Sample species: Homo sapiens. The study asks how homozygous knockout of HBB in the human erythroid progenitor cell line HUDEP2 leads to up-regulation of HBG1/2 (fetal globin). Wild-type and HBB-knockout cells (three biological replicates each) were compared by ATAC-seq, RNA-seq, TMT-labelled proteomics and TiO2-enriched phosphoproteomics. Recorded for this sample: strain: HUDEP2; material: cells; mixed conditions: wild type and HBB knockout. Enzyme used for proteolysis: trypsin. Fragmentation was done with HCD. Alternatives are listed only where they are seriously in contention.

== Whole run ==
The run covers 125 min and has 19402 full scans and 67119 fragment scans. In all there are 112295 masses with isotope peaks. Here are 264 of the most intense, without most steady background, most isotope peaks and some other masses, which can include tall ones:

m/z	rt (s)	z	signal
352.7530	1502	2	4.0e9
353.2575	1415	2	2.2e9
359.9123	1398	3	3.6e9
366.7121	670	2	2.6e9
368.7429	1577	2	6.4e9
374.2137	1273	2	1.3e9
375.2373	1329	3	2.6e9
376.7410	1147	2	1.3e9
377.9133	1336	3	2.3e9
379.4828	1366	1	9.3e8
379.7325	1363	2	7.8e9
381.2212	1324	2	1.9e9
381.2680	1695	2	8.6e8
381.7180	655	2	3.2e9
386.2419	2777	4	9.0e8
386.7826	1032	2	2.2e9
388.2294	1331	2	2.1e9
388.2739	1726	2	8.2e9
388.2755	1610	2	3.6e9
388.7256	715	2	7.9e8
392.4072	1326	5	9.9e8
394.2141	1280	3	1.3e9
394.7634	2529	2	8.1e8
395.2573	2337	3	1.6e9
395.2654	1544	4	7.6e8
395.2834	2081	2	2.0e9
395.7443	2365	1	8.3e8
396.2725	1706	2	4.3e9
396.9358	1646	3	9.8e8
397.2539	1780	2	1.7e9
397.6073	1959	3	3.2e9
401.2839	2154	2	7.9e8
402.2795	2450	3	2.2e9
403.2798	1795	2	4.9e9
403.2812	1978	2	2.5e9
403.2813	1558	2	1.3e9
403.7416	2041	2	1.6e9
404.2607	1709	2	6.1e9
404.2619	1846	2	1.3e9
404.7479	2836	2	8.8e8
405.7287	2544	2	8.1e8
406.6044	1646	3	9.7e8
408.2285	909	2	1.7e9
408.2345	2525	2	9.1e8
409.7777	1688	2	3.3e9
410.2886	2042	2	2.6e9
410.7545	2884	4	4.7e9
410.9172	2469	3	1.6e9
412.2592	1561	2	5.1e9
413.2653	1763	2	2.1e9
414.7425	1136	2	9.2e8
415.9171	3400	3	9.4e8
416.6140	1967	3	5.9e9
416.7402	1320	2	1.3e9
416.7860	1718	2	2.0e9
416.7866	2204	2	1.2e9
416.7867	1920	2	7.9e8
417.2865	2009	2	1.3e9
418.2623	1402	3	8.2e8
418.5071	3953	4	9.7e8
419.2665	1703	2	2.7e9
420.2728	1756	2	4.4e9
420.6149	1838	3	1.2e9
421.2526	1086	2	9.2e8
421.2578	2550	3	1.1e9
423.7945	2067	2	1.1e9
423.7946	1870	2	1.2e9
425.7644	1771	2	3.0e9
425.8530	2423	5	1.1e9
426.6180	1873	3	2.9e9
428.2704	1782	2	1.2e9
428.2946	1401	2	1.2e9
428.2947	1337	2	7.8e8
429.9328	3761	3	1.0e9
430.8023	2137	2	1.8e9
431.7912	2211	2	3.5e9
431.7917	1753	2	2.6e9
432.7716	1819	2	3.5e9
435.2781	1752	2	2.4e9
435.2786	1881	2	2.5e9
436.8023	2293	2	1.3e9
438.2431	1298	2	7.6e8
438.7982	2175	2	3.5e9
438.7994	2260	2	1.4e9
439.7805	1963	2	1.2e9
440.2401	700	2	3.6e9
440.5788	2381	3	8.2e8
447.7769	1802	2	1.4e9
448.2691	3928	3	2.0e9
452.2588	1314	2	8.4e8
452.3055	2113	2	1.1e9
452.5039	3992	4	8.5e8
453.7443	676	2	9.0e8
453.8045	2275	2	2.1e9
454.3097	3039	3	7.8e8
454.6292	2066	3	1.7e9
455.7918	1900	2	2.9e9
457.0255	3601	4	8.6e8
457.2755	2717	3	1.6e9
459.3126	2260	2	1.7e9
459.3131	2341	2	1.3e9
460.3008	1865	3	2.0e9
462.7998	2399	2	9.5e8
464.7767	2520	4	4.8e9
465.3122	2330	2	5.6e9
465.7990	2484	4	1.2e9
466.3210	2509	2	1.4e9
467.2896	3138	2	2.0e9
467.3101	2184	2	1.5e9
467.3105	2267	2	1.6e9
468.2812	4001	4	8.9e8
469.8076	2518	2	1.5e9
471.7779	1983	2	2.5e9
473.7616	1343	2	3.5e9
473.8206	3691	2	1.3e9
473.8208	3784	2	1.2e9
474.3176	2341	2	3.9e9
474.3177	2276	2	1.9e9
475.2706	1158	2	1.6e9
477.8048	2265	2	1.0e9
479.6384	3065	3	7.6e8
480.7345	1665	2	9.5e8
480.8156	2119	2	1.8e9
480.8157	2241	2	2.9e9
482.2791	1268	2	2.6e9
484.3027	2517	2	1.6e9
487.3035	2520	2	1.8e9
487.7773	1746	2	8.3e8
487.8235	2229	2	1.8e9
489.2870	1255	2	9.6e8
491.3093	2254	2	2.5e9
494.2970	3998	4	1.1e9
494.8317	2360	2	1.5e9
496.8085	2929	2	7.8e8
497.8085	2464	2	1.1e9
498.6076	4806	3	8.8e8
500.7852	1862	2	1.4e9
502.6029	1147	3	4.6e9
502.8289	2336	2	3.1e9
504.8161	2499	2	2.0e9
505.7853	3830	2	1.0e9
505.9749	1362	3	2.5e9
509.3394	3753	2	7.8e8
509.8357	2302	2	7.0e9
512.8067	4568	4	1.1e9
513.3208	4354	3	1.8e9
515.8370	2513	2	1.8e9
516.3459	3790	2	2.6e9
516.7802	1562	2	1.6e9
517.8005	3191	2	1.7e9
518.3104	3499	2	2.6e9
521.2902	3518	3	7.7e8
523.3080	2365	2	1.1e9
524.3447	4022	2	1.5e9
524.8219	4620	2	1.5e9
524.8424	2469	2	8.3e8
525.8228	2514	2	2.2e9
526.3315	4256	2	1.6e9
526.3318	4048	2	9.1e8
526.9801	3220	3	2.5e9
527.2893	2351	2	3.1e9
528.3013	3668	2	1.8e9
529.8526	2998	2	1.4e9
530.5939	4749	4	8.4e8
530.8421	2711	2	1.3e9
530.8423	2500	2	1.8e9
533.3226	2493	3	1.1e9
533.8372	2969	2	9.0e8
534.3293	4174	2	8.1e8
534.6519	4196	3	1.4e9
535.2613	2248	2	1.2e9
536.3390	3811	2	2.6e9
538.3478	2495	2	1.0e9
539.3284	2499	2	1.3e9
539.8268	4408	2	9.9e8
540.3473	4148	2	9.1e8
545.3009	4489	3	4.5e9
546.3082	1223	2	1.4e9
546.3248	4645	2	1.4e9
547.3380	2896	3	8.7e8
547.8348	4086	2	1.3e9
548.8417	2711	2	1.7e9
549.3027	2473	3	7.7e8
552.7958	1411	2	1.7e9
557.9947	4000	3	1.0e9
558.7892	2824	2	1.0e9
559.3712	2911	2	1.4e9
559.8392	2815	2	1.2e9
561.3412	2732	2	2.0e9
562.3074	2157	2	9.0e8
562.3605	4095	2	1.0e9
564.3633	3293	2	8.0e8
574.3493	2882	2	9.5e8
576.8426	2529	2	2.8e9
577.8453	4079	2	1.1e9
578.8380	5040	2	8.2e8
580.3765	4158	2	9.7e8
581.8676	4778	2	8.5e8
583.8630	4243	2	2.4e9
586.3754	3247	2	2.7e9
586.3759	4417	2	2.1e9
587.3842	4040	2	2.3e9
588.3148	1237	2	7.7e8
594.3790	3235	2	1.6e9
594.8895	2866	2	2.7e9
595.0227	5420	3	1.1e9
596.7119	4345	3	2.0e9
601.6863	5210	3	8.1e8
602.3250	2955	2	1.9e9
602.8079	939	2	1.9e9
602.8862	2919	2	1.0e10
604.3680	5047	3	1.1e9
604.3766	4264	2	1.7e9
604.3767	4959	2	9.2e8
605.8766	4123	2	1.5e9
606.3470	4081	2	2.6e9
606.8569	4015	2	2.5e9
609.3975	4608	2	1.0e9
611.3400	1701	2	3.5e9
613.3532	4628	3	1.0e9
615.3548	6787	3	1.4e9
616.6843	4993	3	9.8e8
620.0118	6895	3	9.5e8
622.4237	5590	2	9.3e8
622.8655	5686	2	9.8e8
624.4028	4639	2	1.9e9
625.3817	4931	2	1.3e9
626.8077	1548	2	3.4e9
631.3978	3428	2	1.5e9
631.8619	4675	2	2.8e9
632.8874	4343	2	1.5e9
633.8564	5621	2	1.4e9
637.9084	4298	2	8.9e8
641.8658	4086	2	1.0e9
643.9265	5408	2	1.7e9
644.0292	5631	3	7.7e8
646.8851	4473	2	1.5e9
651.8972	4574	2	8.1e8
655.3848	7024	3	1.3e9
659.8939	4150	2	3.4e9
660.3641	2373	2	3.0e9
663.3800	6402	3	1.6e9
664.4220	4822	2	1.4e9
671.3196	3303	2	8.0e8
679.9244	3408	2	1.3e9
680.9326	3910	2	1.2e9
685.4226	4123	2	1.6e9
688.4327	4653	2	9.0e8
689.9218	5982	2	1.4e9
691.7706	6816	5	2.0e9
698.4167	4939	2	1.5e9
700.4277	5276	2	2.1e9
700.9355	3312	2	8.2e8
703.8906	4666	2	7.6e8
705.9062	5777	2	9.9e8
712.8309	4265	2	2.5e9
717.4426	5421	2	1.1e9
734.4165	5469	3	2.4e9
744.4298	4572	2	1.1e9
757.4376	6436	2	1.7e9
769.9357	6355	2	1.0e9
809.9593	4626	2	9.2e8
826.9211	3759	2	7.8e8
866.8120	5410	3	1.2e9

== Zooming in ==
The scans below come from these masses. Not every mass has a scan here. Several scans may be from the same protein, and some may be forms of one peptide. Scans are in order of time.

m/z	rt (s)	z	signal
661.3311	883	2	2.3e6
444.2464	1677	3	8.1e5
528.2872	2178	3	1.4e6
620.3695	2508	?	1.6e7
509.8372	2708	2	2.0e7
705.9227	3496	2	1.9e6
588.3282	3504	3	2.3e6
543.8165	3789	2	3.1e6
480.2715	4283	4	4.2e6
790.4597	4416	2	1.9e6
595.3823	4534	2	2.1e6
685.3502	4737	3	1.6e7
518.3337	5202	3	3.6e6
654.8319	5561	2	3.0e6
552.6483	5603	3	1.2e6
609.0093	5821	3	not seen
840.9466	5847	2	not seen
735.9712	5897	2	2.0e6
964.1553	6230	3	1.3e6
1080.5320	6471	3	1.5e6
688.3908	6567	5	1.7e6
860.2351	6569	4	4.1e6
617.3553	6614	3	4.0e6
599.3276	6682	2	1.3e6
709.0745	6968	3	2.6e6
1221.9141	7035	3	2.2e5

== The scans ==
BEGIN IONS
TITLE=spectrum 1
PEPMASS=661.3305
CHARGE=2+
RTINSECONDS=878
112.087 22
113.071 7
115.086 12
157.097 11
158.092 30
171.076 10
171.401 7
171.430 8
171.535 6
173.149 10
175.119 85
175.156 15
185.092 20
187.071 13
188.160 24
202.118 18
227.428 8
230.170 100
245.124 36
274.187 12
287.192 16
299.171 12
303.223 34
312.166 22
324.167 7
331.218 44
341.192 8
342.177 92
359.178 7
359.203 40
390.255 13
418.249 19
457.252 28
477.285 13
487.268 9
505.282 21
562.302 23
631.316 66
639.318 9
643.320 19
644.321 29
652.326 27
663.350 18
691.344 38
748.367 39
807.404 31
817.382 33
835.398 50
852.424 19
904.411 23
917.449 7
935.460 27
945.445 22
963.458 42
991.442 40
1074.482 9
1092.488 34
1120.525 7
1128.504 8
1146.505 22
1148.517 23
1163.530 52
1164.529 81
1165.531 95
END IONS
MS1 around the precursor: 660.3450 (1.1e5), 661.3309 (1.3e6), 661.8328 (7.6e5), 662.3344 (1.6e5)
Putative IDs:
* [+229.1629]-TSSGEGSQPSR	99%
Protein: Ubiquilin-1 (UBQLN1, Q9UMX0)
Marked peaks: 175.119 -> y1; 359.203 -> y3; 631.316 -> y6; 817.382 -> y8; 904.411 -> y9; 991.442 -> y10; 331.218 -> b1; 418.249 -> b2; 505.282 -> b3; 562.302 -> b4; 691.344 -> b5; 748.367 -> b6; 835.398 -> b7; 963.458 -> b8; 158.092 -> y1-17; 245.124 -> y2-17; 341.192 -> y3-18; 342.177 -> y3-17; 945.445 -> b8-18; 303.223 -> a1; 390.255 -> a2; 477.285 -> a3; 663.350 -> a5; 807.404 -> a7; 935.460 -> a8; 652.326 -> p-18(2+); 157.097 -> internal-PS-28; 185.092 -> internal-PS; 187.071 -> internal-GE; 112.087 -> Imm-R-17; 230.170 -> whole tag

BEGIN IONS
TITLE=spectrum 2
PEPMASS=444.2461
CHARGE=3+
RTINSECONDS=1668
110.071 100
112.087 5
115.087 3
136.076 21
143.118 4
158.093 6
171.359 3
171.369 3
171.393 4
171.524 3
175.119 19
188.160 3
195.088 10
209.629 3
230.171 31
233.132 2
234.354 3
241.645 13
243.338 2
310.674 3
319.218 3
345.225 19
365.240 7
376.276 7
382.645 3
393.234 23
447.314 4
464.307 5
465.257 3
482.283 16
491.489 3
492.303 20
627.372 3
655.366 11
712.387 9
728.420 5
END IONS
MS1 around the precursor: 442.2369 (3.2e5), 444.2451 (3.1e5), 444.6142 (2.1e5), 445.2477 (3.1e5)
Putative IDs:
* [+229.1629]-YVYGHHGIR	99%
Protein: Solute carrier family 25 member 16 (SLC25A16, P16260)
Marked peaks: 175.119 -> y1; 345.225 -> y3; 482.283 -> y4; 241.645 -> y4(2+); 393.234 -> b1; 492.303 -> b2; 655.366 -> b3; 712.387 -> b4; 158.093 -> y1-17; 465.257 -> y4-17; 233.132 -> y4-17(2+); 365.240 -> a1; 464.307 -> a2; 627.372 -> a3; 195.088 -> internal-GH; 110.071 -> Imm-H; 112.087 -> Imm-R-17; 136.076 -> Imm-Y; 230.171 -> whole tag

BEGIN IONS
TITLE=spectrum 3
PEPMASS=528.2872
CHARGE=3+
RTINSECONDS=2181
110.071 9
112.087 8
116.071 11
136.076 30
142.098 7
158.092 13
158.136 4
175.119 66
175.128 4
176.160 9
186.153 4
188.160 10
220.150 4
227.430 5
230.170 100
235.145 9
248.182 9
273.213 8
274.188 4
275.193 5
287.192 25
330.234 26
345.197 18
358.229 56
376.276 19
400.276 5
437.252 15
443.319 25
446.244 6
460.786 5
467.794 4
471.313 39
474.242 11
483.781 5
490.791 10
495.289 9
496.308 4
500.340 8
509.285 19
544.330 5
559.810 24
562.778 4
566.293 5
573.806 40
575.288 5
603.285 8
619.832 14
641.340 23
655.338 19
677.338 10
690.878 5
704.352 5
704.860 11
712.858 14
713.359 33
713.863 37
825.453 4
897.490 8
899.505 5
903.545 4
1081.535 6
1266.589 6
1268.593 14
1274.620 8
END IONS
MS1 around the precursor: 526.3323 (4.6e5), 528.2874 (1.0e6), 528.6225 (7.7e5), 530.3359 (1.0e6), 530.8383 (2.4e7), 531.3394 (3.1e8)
Putative IDs:
* [+229.1629]-DEEGK[+229.1629]EYVR	99%
Protein: Transcription initiation factor TFIID subunit 1-like (TAF1L, Q8IZX4) (or a close relative)
Marked peaks: 175.119 -> y1; 274.188 -> y2; 437.252 -> y3; 566.293 -> y4; 490.791 -> y6(2+); 619.832 -> y8(2+); 345.197 -> b1; 474.242 -> b2; 603.285 -> b3; 509.285 -> b5(2+); 573.806 -> b6(2+); 655.338 -> b7(2+); 158.092 -> y1-17; 446.244 -> a2; 575.288 -> a3; 544.330 -> internal-EGK[+229.1629]; 112.087 -> Imm-R-17; 136.076 -> Imm-Y; 230.170 -> whole tag

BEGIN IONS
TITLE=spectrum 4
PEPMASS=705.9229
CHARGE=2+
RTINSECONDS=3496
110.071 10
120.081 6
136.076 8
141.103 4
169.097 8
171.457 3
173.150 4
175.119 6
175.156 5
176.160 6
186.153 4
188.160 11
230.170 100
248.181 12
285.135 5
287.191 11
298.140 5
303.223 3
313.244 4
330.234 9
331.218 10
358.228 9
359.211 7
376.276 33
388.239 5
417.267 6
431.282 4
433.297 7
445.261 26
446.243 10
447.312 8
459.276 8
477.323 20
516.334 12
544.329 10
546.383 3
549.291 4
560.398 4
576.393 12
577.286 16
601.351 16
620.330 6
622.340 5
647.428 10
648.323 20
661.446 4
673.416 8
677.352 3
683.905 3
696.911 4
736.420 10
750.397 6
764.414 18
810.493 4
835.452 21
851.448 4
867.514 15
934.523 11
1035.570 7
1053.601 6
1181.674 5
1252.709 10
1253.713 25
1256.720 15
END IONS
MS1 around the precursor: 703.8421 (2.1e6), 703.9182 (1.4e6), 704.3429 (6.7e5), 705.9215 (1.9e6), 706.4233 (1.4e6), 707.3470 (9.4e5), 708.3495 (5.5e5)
Putative IDs:
* [+229.1629]-GASVGYAVTK[+229.1629]	99%
Protein: Regulator of chromosome condensation (RCC1, P18754)
Marked peaks: 376.276 -> y1; 477.323 -> y2; 576.393 -> y3; 647.428 -> y4; 810.493 -> y5; 867.514 -> y6; 287.191 -> b1; 358.228 -> b2; 445.261 -> b3; 544.329 -> b4; 601.351 -> b5; 764.414 -> b6; 835.452 -> b7; 934.523 -> b8; 1035.570 -> b9; 330.234 -> a2; 417.267 -> a3; 516.334 -> a4; 736.420 -> a6; 696.911 -> p-18(2+); 136.076 -> Imm-Y; 230.170 -> whole tag

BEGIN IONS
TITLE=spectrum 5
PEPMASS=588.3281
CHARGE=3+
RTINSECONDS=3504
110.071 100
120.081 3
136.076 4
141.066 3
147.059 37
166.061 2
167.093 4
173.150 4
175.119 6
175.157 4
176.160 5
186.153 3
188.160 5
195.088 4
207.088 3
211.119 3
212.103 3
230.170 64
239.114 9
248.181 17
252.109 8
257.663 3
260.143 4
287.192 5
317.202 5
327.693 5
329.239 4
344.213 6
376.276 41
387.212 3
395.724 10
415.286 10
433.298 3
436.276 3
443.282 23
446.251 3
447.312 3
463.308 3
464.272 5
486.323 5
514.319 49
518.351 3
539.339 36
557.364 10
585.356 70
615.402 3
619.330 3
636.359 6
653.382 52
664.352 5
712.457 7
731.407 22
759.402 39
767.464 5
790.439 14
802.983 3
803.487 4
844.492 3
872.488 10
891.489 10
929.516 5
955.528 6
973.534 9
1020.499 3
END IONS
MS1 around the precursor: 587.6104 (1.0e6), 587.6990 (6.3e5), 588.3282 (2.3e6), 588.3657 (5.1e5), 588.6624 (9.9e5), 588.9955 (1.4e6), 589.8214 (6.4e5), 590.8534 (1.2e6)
Putative IDs:
* [+229.1629]-GGVAAC[+71.0371]ITHNYK[+229.1629]	90%
Protein: Sacsin (SACS, Q9NZJ4)
Marked peaks: 376.276 -> y1; 539.339 -> y2; 653.382 -> y3; 790.439 -> y4; 395.724 -> y4(2+); 891.489 -> y5; 446.251 -> y5(2+); 287.192 -> b1; 344.213 -> b2; 443.282 -> b3; 514.319 -> b4; 585.356 -> b5; 759.402 -> b6; 872.488 -> b7; 973.534 -> b8; 636.359 -> y3-17; 387.212 -> y4-17(2+); 955.528 -> b8-18; 415.286 -> a3; 486.323 -> a4; 557.364 -> a5; 731.407 -> a6; 844.492 -> a7; 211.119 -> internal-TH-28; 239.114 -> internal-TH; 252.109 -> internal-HN; 110.071 -> Imm-H; 136.076 -> Imm-Y; 230.170 -> whole tag

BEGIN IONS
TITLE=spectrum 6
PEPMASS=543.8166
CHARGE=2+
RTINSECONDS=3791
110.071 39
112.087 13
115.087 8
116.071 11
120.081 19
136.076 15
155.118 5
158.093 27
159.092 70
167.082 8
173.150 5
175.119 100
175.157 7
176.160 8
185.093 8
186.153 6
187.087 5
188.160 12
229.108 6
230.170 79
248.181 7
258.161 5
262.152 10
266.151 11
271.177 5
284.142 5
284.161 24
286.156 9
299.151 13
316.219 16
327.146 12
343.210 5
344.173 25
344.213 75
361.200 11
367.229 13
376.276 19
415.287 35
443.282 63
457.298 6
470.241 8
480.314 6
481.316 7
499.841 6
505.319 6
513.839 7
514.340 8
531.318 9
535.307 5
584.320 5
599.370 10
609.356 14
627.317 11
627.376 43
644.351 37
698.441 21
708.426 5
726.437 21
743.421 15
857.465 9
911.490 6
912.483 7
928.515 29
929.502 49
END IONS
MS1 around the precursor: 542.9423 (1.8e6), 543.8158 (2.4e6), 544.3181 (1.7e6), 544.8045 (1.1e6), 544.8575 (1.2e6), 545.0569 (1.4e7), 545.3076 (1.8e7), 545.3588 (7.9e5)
Putative IDs:
* [+229.1629]-NVPSVWR	99%
Protein: Transcription initiation factor TFIID subunit 1-like (TAF1L, Q8IZX4) (or a close relative)
Marked peaks: 175.119 -> y1; 361.200 -> y2; 644.351 -> y5; 743.421 -> y6; 344.213 -> b1; 443.282 -> b2; 726.437 -> b5; 158.093 -> y1-17; 344.173 -> y2-17; 609.356 -> b4-18; 708.426 -> b5-18; 316.219 -> a1; 415.287 -> a2; 698.441 -> a5; 535.307 -> p-17(2+); 167.082 -> internal-PS-18; 185.093 -> internal-PS; 258.161 -> internal-VW-28; 266.151 -> internal-VPS-18; 284.161 -> internal-VPS; 286.156 -> internal-VW; 470.241 -> internal-PSVW; 112.087 -> Imm-R-17; 159.092 -> Imm-W; 230.170 -> whole tag

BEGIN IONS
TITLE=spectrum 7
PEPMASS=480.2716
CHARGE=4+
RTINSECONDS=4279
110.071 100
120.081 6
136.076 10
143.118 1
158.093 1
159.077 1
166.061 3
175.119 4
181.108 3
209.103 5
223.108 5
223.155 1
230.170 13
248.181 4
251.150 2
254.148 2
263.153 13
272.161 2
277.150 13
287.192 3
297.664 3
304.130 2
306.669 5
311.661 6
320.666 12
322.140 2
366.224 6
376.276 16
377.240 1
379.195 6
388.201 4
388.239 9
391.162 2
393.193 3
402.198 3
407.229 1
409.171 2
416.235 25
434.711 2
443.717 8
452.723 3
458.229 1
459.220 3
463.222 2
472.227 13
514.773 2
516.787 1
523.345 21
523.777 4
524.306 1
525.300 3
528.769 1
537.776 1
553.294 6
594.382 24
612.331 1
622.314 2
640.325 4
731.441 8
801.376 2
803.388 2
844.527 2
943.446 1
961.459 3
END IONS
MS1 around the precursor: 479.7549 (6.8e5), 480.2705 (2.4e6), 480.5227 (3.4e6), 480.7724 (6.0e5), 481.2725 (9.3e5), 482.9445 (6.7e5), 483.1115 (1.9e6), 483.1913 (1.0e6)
Putative IDs:
* [+229.1629]-GEHSYTGIIHAFK[+229.1629]	99%
Protein: Solute carrier family 25 member 16 (SLC25A16, P16260)
Marked peaks: 376.276 -> y1; 523.345 -> y2; 594.382 -> y3; 731.441 -> y4; 366.224 -> y4(2+); 844.527 -> y5; 287.192 -> b1; 416.235 -> b2; 553.294 -> b3; 277.150 -> b3(2+); 640.325 -> b4; 320.666 -> b4(2+); 803.388 -> b5; 402.198 -> b5(2+); 452.723 -> b6(2+); 961.459 -> b7; 537.776 -> b8(2+); 622.314 -> b4-18; 311.661 -> b4-18(2+); 393.193 -> b5-18(2+); 443.717 -> b6-18(2+); 943.446 -> b7-18; 472.227 -> b7-18(2+); 528.769 -> b8-18(2+); 388.239 -> a2; 525.300 -> a3; 612.331 -> a4; 159.077 -> internal-TG; 181.108 -> internal-HA-28; 209.103 -> internal-HA; 223.155 -> internal-IH-28; 251.150 -> internal-IH; 254.148 -> internal-TGI-18; 272.161 -> internal-TGI; 304.130 -> internal-YTG-18; 322.140 -> internal-YTG; 409.171 -> internal-SYTG; 110.071 -> Imm-H; 120.081 -> Imm-F; 136.076 -> Imm-Y; 230.170 -> whole tag

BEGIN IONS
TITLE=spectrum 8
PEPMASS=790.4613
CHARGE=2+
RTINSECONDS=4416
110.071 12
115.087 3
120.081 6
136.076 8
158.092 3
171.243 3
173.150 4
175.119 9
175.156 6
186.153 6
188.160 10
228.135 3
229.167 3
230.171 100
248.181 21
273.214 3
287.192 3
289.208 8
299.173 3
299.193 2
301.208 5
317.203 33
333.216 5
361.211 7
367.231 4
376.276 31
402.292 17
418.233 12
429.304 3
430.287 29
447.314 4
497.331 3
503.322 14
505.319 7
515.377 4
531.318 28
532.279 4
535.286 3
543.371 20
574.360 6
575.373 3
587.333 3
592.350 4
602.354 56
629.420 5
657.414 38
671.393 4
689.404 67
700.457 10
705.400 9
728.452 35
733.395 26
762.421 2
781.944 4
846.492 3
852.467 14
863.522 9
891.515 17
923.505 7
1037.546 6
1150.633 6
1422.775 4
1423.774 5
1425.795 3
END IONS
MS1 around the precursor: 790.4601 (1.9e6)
Putative IDs:
* [+229.1629]-SILNAYPSEK[+229.1629]	99%
Protein: Sacsin (SACS, Q9NZJ4)
Marked peaks: 376.276 -> y1; 505.319 -> y2; 592.350 -> y3; 689.404 -> y4; 852.467 -> y5; 923.505 -> y6; 1037.546 -> y7; 1150.633 -> y8; 317.203 -> b1; 430.287 -> b2; 543.371 -> b3; 657.414 -> b4; 728.452 -> b5; 891.515 -> b6; 671.393 -> y4-18; 289.208 -> a1; 402.292 -> a2; 515.377 -> a3; 629.420 -> a4; 700.457 -> a5; 863.522 -> a6; 781.944 -> p-17(2+); 228.135 -> internal-LN; 299.173 -> internal-LNA; 136.076 -> Imm-Y; 230.171 -> whole tag

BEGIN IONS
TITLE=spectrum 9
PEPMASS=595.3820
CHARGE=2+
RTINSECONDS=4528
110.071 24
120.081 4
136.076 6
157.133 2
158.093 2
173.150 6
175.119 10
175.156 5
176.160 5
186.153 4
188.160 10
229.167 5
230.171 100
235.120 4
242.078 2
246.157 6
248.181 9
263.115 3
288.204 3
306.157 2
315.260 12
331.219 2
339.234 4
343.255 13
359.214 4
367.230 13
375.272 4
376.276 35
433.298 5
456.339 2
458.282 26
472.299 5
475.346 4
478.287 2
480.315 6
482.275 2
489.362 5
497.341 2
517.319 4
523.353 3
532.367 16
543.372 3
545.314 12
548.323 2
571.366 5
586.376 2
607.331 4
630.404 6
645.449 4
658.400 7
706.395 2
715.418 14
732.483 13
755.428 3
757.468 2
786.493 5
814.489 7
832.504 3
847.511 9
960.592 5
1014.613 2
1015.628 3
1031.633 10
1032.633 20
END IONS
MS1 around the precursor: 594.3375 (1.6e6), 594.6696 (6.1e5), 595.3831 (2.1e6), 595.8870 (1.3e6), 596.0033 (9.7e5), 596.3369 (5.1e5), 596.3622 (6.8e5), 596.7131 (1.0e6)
Putative IDs:
* [+229.1629]-LDSLGVK[+229.1629]	99%
Protein: Sacsin (SACS, Q9NZJ4)
Marked peaks: 376.276 -> y1; 475.346 -> y2; 532.367 -> y3; 645.449 -> y4; 732.483 -> y5; 847.511 -> y6; 343.255 -> b1; 458.282 -> b2; 545.314 -> b3; 658.400 -> b4; 715.418 -> b5; 814.489 -> b6; 315.260 -> a1; 517.319 -> a3; 630.404 -> a4; 786.493 -> a6; 586.376 -> p-18(2+); 230.171 -> whole tag

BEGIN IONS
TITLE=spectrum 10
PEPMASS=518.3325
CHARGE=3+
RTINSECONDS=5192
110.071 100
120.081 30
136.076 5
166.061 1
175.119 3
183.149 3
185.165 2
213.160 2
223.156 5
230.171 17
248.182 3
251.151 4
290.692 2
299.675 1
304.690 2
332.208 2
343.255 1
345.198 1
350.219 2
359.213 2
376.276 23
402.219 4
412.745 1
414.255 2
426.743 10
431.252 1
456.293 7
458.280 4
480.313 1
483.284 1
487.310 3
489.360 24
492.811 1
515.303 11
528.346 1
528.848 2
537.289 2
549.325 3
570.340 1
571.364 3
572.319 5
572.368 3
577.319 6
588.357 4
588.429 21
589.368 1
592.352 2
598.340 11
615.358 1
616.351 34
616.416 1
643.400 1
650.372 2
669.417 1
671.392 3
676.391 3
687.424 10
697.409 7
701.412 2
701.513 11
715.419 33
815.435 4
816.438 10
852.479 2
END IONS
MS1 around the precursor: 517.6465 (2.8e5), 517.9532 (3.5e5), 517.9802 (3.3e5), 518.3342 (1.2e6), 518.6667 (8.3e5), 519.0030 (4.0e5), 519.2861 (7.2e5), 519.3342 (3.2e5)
Putative IDs:
* [+229.1629]-DGLTVHLVIK[+229.1629]	99%
Protein: Ubiquilin-1 (UBQLN1, Q9UMX0) (or a close relative)
Marked peaks: 376.276 -> y1; 489.360 -> y2; 588.429 -> y3; 701.513 -> y4; 345.198 -> b1; 402.219 -> b2; 515.303 -> b3; 616.351 -> b4; 715.419 -> b5; 852.479 -> b6; 426.743 -> b6(2+); 483.284 -> b7(2+); 589.368 -> b9(2+); 598.340 -> b4-18; 697.409 -> b5-18; 487.310 -> a3; 588.357 -> a4; 687.424 -> a5; 185.165 -> internal-LV-28; 213.160 -> internal-LV; 223.156 -> internal-HL-28; 251.151 -> internal-HL; 350.219 -> internal-VHL; 110.071 -> Imm-H; 230.171 -> whole tag

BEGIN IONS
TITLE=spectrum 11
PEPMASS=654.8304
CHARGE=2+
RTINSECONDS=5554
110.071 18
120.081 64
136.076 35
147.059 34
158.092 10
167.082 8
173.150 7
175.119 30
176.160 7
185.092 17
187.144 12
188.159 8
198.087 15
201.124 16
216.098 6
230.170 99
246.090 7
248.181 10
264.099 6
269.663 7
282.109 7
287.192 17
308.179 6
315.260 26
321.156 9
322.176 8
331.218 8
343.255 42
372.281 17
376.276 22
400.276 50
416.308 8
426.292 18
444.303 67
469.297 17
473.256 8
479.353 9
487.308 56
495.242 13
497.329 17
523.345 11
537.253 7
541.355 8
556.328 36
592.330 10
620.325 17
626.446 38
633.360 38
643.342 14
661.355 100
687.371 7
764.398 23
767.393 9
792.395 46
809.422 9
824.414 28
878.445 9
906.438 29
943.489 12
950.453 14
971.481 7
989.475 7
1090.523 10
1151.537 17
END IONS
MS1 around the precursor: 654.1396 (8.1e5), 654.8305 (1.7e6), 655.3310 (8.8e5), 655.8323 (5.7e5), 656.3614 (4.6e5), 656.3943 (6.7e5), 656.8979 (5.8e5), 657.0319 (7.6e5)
Putative IDs:
* [+229.1629]-EGGFFGFYR	99%
Protein: Solute carrier family 25 member 16 (SLC25A16, P16260)
Marked peaks: 175.119 -> y1; 950.453 -> y8; 473.256 -> b3; 620.325 -> b4; 767.393 -> b5; 824.414 -> b6; 971.481 -> b7; 158.092 -> y1-17; 321.156 -> y2-17; 331.218 -> a1; 592.330 -> a4; 943.489 -> a7; 120.081 -> Imm-F; 136.076 -> Imm-Y; 230.170 -> whole tag

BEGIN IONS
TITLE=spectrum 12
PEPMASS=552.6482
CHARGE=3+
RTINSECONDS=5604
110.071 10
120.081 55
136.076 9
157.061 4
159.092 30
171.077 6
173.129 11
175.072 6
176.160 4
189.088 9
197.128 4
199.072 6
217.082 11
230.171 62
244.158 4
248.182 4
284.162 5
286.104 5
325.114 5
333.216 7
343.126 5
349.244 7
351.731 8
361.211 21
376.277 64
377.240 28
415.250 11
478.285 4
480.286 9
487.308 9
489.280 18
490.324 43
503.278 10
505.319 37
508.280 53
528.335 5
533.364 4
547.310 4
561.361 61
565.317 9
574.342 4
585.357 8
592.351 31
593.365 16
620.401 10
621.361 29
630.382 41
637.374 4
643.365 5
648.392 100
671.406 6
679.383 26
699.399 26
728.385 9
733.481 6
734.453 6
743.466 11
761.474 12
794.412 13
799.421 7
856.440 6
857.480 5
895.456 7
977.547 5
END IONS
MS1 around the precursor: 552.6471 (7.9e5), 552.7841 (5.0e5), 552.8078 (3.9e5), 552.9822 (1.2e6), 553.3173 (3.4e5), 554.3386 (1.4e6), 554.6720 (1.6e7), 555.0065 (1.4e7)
Putative IDs:
* [+229.1629]-FLASLTDSSEK[+229.1629]	99%
Protein: Sacsin (SACS, Q9NZJ4)
Marked peaks: 376.277 -> y1; 505.319 -> y2; 592.351 -> y3; 679.383 -> y4; 794.412 -> y5; 895.456 -> y6; 377.240 -> b1; 490.324 -> b2; 561.361 -> b3; 648.392 -> b4; 761.474 -> b5; 977.547 -> b7; 487.308 -> y2-18; 244.158 -> y2-18(2+); 574.342 -> y3-18; 630.382 -> b4-18; 743.466 -> b5-18; 349.244 -> a1; 533.364 -> a3; 620.401 -> a4; 733.481 -> a5; 157.061 -> internal-SS-18; 175.072 -> internal-SS; 189.088 -> internal-TD-28; 199.072 -> internal-TD-18; 217.082 -> internal-TD; 120.081 -> Imm-F; 230.171 -> whole tag

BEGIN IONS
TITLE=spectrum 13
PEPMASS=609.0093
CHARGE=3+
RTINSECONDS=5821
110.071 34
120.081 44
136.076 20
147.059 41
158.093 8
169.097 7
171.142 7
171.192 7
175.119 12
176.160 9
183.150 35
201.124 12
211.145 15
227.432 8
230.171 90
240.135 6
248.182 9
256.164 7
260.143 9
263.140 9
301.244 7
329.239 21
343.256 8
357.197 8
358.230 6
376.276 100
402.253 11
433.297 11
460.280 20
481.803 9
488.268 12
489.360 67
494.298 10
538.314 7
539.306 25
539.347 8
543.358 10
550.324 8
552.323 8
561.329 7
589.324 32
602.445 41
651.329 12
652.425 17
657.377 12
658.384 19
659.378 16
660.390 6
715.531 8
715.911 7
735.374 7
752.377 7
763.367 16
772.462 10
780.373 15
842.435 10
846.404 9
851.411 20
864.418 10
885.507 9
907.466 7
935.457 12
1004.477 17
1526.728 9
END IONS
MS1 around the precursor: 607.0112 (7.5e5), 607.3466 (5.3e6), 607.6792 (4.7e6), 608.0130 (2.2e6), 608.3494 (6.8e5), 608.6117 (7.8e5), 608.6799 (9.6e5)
Putative IDs:
* [+229.1629]-VMEC[+71.0371]TAC[+71.0371]IIIK[+229.1629] with an M+1 precursor	90%
Protein: Sacsin (SACS, Q9NZJ4)
Marked peaks: 376.276 -> y1; 489.360 -> y2; 602.445 -> y3; 715.531 -> y4; 329.239 -> b1; 460.280 -> b2; 589.324 -> b3; 763.367 -> b4; 864.418 -> b5; 935.457 -> b6; 846.404 -> b5-18; 301.244 -> a1; 561.329 -> a3; 735.374 -> a4; 230.171 -> whole tag

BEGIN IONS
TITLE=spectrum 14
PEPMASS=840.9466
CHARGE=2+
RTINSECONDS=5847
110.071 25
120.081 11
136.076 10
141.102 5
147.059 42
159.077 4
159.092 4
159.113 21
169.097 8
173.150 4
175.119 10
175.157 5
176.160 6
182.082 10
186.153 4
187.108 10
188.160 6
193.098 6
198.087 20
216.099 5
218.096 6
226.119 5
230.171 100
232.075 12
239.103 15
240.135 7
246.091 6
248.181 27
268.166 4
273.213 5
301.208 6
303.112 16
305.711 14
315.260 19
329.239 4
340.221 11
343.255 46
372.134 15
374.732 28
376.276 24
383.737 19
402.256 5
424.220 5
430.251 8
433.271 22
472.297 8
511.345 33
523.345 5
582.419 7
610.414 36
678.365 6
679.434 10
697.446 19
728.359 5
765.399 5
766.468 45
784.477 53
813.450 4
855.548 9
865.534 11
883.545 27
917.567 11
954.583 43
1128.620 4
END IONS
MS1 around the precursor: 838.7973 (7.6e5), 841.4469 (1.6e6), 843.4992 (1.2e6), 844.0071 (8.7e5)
Putative IDs:
* [+229.1629]-LPAVSSVAC[+71.0371]GASVGY	90%
Protein: Regulator of chromosome condensation (RCC1, P18754)
Marked peaks: 182.082 -> y1; 239.103 -> y2; 343.255 -> b1; 511.345 -> b3; 610.414 -> b4; 697.446 -> b5; 784.477 -> b6; 883.545 -> b7; 954.583 -> b8; 1128.620 -> b9; 679.434 -> b5-18; 766.468 -> b6-18; 865.534 -> b7-18; 315.260 -> a1; 582.419 -> a4; 855.548 -> a7; 198.087 -> internal-GAS-18; 216.099 -> internal-GAS; 268.166 -> internal-PAV; 303.112 -> internal-AC[+71.0371]G; 136.076 -> Imm-Y; 230.171 -> whole tag

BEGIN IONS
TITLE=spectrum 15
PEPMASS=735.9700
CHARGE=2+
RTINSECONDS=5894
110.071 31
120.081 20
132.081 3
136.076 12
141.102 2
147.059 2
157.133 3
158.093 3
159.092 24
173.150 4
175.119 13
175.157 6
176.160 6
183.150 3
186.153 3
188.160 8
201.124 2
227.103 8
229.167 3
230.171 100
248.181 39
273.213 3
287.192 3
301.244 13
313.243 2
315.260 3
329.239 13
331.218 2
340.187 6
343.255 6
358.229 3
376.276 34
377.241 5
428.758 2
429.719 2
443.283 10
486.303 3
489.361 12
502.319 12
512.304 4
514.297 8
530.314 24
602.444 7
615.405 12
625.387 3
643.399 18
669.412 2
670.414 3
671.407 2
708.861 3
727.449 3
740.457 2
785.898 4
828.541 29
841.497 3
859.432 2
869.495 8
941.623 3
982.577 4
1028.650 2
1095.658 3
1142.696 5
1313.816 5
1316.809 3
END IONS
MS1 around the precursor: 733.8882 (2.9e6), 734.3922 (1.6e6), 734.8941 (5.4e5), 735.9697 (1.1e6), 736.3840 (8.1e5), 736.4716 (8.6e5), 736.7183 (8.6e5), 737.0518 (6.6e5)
Putative IDs:
* [+229.1629]-VNSLPEILK[+229.1629]	99%
Protein: Sacsin (SACS, Q9NZJ4)
Marked peaks: 376.276 -> y1; 489.361 -> y2; 602.444 -> y3; 828.541 -> y5; 941.623 -> y6; 1028.650 -> y7; 1142.696 -> y8; 329.239 -> b1; 443.283 -> b2; 530.314 -> b3; 643.399 -> b4; 740.457 -> b5; 869.495 -> b6; 982.577 -> b7; 1095.658 -> b8; 512.304 -> b3-18; 625.387 -> b4-18; 301.244 -> a1; 502.319 -> a3; 615.405 -> a4; 841.497 -> a6; 727.449 -> p-17(2+); 340.187 -> internal-LPE; 230.171 -> whole tag

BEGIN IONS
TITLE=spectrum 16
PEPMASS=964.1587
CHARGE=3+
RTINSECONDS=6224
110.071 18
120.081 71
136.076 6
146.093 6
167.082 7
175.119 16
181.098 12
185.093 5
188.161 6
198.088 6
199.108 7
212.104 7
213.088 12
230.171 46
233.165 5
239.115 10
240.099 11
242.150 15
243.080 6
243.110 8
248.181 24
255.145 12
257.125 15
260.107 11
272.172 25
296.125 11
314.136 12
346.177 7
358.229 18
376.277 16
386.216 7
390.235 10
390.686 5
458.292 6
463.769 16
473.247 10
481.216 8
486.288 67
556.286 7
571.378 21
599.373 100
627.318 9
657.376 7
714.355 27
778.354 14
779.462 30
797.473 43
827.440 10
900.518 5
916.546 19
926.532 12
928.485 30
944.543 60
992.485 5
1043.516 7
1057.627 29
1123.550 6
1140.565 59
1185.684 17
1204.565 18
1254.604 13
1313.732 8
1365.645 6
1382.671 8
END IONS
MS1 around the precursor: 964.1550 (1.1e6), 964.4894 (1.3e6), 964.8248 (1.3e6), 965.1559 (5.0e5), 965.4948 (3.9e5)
Putative IDs:
* [+229.1629]-QQLPTFLQQMQNPDTLSAM[+15.9949]SNPR	90%
Protein: Ubiquilin-1 (UBQLN1, Q9UMX0)
Marked peaks: 175.119 -> y1; 272.172 -> y2; 386.216 -> y3; 473.247 -> y4; 778.354 -> y7; 992.485 -> y9; 1204.565 -> y11; 358.229 -> b1; 486.288 -> b2; 599.373 -> b3; 797.473 -> b5; 944.543 -> b6; 1057.627 -> b7; 1185.684 -> b8; 255.145 -> y2-17; 556.286 -> y5-64; 627.318 -> y6-64; 714.355 -> y7-64; 827.440 -> y8-64; 928.485 -> y9-64; 1043.516 -> y10-64; 1140.565 -> y11-64; 1254.604 -> y12-64; 1382.671 -> y13-64; 779.462 -> b5-18; 926.532 -> b6-18; 458.292 -> a2; 571.378 -> a3; 916.546 -> a6; 181.098 -> internal-PT-18; 185.093 -> internal-PD-28; 199.108 -> internal-PT; 212.104 -> internal-NP; 213.088 -> internal-PD; 242.150 -> internal-QL; 243.110 -> internal-QN; 257.125 -> internal-QQ; 260.107 -> internal-QM; 296.125 -> internal-PDT-18; 314.136 -> internal-PDT; 346.177 -> internal-PTF; 120.081 -> Imm-F; 230.171 -> whole tag

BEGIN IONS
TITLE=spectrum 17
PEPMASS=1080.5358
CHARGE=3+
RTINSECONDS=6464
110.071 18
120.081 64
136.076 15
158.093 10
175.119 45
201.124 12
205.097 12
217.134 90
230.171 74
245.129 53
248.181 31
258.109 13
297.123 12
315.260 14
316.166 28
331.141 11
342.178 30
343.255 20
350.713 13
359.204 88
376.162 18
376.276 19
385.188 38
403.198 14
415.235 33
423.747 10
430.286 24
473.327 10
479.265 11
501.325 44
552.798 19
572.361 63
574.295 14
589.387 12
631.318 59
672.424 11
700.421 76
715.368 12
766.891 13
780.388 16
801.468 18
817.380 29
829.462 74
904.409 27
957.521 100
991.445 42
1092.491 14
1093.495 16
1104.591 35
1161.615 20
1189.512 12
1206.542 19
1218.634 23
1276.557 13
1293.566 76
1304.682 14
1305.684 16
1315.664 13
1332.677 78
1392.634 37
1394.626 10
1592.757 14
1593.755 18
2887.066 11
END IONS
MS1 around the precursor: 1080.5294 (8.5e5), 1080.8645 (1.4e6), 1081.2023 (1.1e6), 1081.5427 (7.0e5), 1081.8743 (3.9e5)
Against scan 1, the neutral mass is about 1917.94 Da heavier. Recurring here: that scan's y1, y3, y6, y8, y9 and y10.
Putative IDs:
* [+229.1629]-LSAAQEQFGGNPFASLVSNTSSGEGSQPSR	99%
Protein: Ubiquilin-1 (UBQLN1, Q9UMX0)
Marked peaks: 175.119 -> y1; 359.204 -> y3; 574.295 -> y5; 631.318 -> y6; 316.166 -> y6(2+); 817.380 -> y8; 904.409 -> y9; 991.445 -> y10; 1092.491 -> y11; 1206.542 -> y12; 1293.566 -> y13; 1392.634 -> y14; 1592.757 -> y16; 343.255 -> b1; 430.286 -> b2; 501.325 -> b3; 572.361 -> b4; 700.421 -> b5; 829.462 -> b6; 957.521 -> b7; 1104.591 -> b8; 1161.615 -> b9; 1218.634 -> b10; 1332.677 -> b11; 158.093 -> y1-17; 342.178 -> y3-17; 1189.512 -> y12-17; 315.260 -> a1; 473.327 -> a3; 672.424 -> a5; 801.468 -> a6; 1304.682 -> a11; 201.124 -> internal-SL; 205.097 -> internal-FG; 217.134 -> internal-PF-28; 245.129 -> internal-PF; 258.109 -> internal-QE; 376.162 -> internal-FGGN; 403.198 -> internal-PFAS; 120.081 -> Imm-F; 230.171 -> whole tag; 1093.495 -> y11 13C; 1305.684 -> a11 13C; 1593.755 -> y16 13C

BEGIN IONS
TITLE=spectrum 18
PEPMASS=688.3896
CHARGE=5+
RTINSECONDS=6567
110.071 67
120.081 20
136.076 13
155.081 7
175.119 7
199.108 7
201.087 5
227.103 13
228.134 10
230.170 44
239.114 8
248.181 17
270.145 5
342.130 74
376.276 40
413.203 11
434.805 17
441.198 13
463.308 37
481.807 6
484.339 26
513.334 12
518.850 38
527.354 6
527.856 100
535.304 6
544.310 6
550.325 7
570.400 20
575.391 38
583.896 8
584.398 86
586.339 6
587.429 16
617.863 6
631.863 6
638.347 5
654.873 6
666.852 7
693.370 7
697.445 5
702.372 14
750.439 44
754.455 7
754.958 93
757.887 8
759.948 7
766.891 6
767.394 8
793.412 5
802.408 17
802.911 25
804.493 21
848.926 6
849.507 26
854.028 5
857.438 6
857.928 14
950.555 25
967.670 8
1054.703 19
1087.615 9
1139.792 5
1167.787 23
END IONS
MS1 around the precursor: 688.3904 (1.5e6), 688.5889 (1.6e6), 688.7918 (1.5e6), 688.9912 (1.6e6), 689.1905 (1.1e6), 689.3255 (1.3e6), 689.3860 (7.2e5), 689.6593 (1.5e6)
Putative IDs:
* [+229.1629]-K[+229.1629]PALVSIPEDVVQAEAGGMHTVC[+71.0371]LSK[+229.1629]	90%
Protein: Regulator of chromosome condensation (RCC1, P18754)
Marked peaks: 376.276 -> y1; 463.308 -> y2; 750.439 -> y4; 849.507 -> y5; 950.555 -> y6; 1087.615 -> y7; 544.310 -> y7(2+); 638.347 -> y9(2+); 666.852 -> y10(2+); 702.372 -> y11(2+); 766.891 -> y12(2+); 802.408 -> y13(2+); 857.438 -> y22(3+); 587.429 -> b1; 434.805 -> b4(2+); 967.670 -> b5; 484.339 -> b5(2+); 1054.703 -> b6; 527.856 -> b6(2+); 1167.787 -> b7; 584.398 -> b7(2+); 697.445 -> b9(2+); 754.958 -> b10(2+); 804.493 -> b11(2+); 854.028 -> b12(2+); 535.304 -> y7-18(2+); 693.370 -> y11-18(2+); 757.887 -> y12-18(2+); 793.412 -> y13-18(2+); 857.928 -> y14-17(2+); 518.850 -> b6-18(2+); 575.391 -> b7-18(2+); 1139.792 -> a7; 199.108 -> internal-PE-28; 201.087 -> internal-AE; 227.103 -> internal-PE; 228.134 -> internal-VQ; 239.114 -> internal-HT; 342.130 -> internal-PED; 441.198 -> internal-PEDV; 110.071 -> Imm-H; 230.170 -> whole tag; 767.394 -> y12(2+) 13C; 802.911 -> y13(2+) 13C

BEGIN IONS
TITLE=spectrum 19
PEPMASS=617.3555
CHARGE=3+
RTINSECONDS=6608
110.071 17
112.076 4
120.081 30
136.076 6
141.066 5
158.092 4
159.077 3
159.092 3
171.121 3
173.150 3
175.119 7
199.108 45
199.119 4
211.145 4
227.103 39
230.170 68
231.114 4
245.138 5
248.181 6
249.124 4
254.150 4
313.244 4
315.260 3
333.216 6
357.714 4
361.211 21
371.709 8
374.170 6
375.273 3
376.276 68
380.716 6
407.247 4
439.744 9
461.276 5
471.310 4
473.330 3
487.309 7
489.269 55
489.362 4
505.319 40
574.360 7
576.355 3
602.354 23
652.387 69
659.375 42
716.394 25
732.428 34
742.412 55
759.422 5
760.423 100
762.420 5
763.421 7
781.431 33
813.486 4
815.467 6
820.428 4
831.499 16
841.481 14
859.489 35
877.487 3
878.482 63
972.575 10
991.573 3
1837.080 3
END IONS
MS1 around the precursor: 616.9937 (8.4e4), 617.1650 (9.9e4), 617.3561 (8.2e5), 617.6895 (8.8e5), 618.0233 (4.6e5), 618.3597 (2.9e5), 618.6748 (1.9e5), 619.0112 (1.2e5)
Putative IDs:
* [+229.1629]-MQLGTVLPEFEK[+229.1629]	99%
Protein: Solute carrier family 25 member 16 (SLC25A16, P16260)
Marked peaks: 376.276 -> y1; 505.319 -> y2; 652.387 -> y3; 781.431 -> y4; 878.482 -> y5; 439.744 -> y5(2+); 991.573 -> y6; 361.211 -> b1; 489.269 -> b2; 602.354 -> b3; 659.375 -> b4; 760.423 -> b5; 859.489 -> b6; 972.575 -> b7; 487.309 -> y2-18; 763.421 -> y4-18; 742.412 -> b5-18; 841.481 -> b6-18; 333.216 -> a1; 461.276 -> a2; 574.360 -> a3; 732.428 -> a5; 831.499 -> a6; 141.066 -> internal-GT-18; 159.077 -> internal-GT; 199.108 -> internal-PE-28; 211.145 -> internal-LP; 227.103 -> internal-PE; 374.170 -> internal-PEF; 120.081 -> Imm-F; 230.170 -> whole tag

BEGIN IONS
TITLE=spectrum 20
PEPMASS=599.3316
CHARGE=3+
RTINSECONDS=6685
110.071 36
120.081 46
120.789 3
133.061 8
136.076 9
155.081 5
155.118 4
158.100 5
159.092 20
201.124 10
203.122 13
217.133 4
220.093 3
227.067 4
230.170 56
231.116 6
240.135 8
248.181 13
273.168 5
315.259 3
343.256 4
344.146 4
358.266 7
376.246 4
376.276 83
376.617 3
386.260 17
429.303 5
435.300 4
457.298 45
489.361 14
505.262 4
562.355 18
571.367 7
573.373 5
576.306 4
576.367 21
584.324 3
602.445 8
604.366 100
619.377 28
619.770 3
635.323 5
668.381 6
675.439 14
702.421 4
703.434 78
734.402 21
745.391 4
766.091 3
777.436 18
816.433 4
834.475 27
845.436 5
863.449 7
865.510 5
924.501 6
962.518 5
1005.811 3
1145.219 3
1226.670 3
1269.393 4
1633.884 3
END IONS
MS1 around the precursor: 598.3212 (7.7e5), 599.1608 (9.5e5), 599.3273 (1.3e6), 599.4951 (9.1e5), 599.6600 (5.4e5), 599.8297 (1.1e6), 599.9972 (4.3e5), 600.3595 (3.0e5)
Putative IDs:
* [+229.1629]-GVAFVMVEDGWK[+229.1629]	99%
Protein: Sacsin (SACS, Q9NZJ4)
Marked peaks: 376.276 -> y1; 562.355 -> y2; 619.377 -> y3; 734.402 -> y4; 863.449 -> y5; 962.518 -> y6; 386.260 -> b2; 457.298 -> b3; 604.366 -> b4; 703.434 -> b5; 834.475 -> b6; 273.168 -> y2-17(2+); 845.436 -> y5-18; 358.266 -> a2; 429.303 -> a3; 576.367 -> a4; 675.439 -> a5; 203.122 -> internal-VM-28; 231.116 -> internal-VM; 344.146 -> internal-VED; 120.081 -> Imm-F; 159.092 -> Imm-W; 230.170 -> whole tag

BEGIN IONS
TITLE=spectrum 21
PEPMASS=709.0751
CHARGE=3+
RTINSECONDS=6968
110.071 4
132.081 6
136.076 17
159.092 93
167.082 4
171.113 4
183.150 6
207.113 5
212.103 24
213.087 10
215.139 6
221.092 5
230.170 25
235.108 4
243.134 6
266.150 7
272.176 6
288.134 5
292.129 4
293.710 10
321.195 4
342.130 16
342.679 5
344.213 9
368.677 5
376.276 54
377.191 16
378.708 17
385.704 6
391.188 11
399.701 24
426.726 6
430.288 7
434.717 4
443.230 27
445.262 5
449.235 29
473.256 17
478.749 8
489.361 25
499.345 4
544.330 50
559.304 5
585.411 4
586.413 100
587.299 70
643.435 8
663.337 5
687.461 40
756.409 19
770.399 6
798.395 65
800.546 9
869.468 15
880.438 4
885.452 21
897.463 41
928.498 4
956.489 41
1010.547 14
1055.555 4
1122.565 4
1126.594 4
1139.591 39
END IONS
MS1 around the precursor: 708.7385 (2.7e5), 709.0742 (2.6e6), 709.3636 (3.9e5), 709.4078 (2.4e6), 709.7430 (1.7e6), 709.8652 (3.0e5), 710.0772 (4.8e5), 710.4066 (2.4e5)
Putative IDs:
* [+229.1629]-NENPNVLEWLTPLK[+229.1629]	99%
Protein: Sacsin (SACS, Q9NZJ4)
Marked peaks: 376.276 -> y1; 489.361 -> y2; 586.413 -> y3; 293.710 -> y3(2+); 687.461 -> y4; 800.546 -> y5; 344.213 -> b1; 473.256 -> b2; 587.299 -> b3; 798.395 -> b5; 897.463 -> b6; 1010.547 -> b7; 1139.591 -> b8; 880.438 -> b6-17; 1122.565 -> b8-17; 445.262 -> a2; 559.304 -> a3; 770.399 -> a5; 869.468 -> a6; 212.103 -> internal-NP; 215.139 -> internal-LT; 243.134 -> internal-LE; 159.092 -> Imm-W; 230.170 -> whole tag

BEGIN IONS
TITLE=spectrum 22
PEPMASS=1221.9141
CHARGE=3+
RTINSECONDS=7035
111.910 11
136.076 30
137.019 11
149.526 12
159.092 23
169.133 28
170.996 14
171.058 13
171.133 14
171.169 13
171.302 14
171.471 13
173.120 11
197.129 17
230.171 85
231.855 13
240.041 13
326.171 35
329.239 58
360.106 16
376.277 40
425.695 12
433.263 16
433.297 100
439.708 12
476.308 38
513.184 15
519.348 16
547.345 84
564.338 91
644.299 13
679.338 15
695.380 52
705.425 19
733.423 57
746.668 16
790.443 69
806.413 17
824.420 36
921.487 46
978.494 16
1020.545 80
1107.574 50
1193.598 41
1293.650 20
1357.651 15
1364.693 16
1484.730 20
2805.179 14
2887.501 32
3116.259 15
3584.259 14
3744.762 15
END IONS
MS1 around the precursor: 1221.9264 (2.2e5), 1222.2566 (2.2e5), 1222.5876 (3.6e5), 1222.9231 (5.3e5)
Putative IDs:
* [+229.1629]-VFAWGMGTNYQLGTGQDEDAWSPVEMMGK[+229.1629]	99%
Protein: Regulator of chromosome condensation (RCC1, P18754)
Marked peaks: 376.277 -> y1; 433.297 -> y2; 564.338 -> y3; 695.380 -> y4; 824.420 -> y5; 1020.545 -> y7; 1107.574 -> y8; 1293.650 -> y9; 1364.693 -> y10; 329.239 -> b1; 476.308 -> b2; 547.345 -> b3; 733.423 -> b4; 790.443 -> b5; 921.487 -> b6; 1193.598 -> b9; 1484.730 -> b11; 806.413 -> y5-18; 519.348 -> a3; 705.425 -> a4; 169.133 -> internal-PV-28; 197.129 -> internal-PV; 326.171 -> internal-PVE; 360.106 -> internal-DED; 136.076 -> Imm-Y; 159.092 -> Imm-W; 230.171 -> whole tag

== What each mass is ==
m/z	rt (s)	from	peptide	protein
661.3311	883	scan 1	[+229.1629]-TSSGEGSQPSR	UBQLN1
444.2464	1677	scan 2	[+229.1629]-YVYGHHGIR	SLC25A16
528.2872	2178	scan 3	[+229.1629]-DEEGK[+229.1629]EYVR	TAF1L (or a close relative)
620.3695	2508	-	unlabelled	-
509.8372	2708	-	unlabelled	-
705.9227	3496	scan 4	[+229.1629]-GASVGYAVTK[+229.1629]	RCC1
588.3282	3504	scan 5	[+229.1629]-GGVAAC[+71.0371]ITHNYK[+229.1629]	SACS
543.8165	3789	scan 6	[+229.1629]-NVPSVWR	TAF1L (or a close relative)
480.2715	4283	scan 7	[+229.1629]-GEHSYTGIIHAFK[+229.1629]	SLC25A16
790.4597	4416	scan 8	[+229.1629]-SILNAYPSEK[+229.1629]	SACS
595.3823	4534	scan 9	[+229.1629]-LDSLGVK[+229.1629]	SACS
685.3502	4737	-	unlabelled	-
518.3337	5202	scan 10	[+229.1629]-DGLTVHLVIK[+229.1629]	UBQLN1 (or a close relative)
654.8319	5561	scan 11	[+229.1629]-EGGFFGFYR	SLC25A16
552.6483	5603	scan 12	[+229.1629]-FLASLTDSSEK[+229.1629]	SACS
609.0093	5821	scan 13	[+229.1629]-VMEC[+71.0371]TAC[+71.0371]IIIK[+229.1629] with an M+1 precursor	SACS
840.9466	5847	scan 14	[+229.1629]-LPAVSSVAC[+71.0371]GASVGY	RCC1
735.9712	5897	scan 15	[+229.1629]-VNSLPEILK[+229.1629]	SACS
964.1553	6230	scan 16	[+229.1629]-QQLPTFLQQMQNPDTLSAM[+15.9949]SNPR	UBQLN1
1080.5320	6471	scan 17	[+229.1629]-LSAAQEQFGGNPFASLVSNTSSGEGSQPSR	UBQLN1
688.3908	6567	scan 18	[+229.1629]-K[+229.1629]PALVSIPEDVVQAEAGGMHTVC[+71.0371]LSK[+229.1629]	RCC1
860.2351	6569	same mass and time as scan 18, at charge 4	[+229.1629]-K[+229.1629]PALVSIPEDVVQAEAGGMHTVC[+71.0371]LSK[+229.1629]	RCC1
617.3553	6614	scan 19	[+229.1629]-MQLGTVLPEFEK[+229.1629]	SLC25A16
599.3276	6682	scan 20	[+229.1629]-GVAFVMVEDGWK[+229.1629]	SACS
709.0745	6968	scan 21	[+229.1629]-NENPNVLEWLTPLK[+229.1629]	SACS
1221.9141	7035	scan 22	[+229.1629]-VFAWGMGTNYQLGTGQDEDAWSPVEMMGK[+229.1629]	RCC1

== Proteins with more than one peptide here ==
- Scans 1, 10, 16 and 17: 4 peptides of Ubiquilin-1 (UBQLN1, Q9UMX0). These scans cover residues 98-107, 284-313 and 436-458 of its 589 residues. 1 of the peptides could also come from a close relative.
- Scans 2, 7, 11 and 19: 4 peptides of Solute carrier family 25 member 16 (SLC25A16, P16260). These scans cover residues 164-176, 182-190, 268-279 and 289-297 of its 332 residues.
- Scans 3 and 6: 2 peptides of Transcription initiation factor TFIID subunit 1-like (TAF1L, Q8IZX4). These scans cover residues 270-276 and 1192-1200 of its 1826 residues. Each could also come from a close relative.
- Scans 4, 14, 18 and 22: 4 peptides of Regulator of chromosome condensation (RCC1, P18754). These scans cover residues 59-84, 344-362 and 366-394 of its 421 residues.
- Scans 5, 8, 9, 12, 13, 15, 20 and 21: 8 peptides of Sacsin (SACS, Q9NZJ4). These scans cover residues 906-916, 1025-1038, 2534-2543, 2851-2862, 3793-3804, 4136-4142, 4300-4308 and 4560-4570 of its 4579 residues.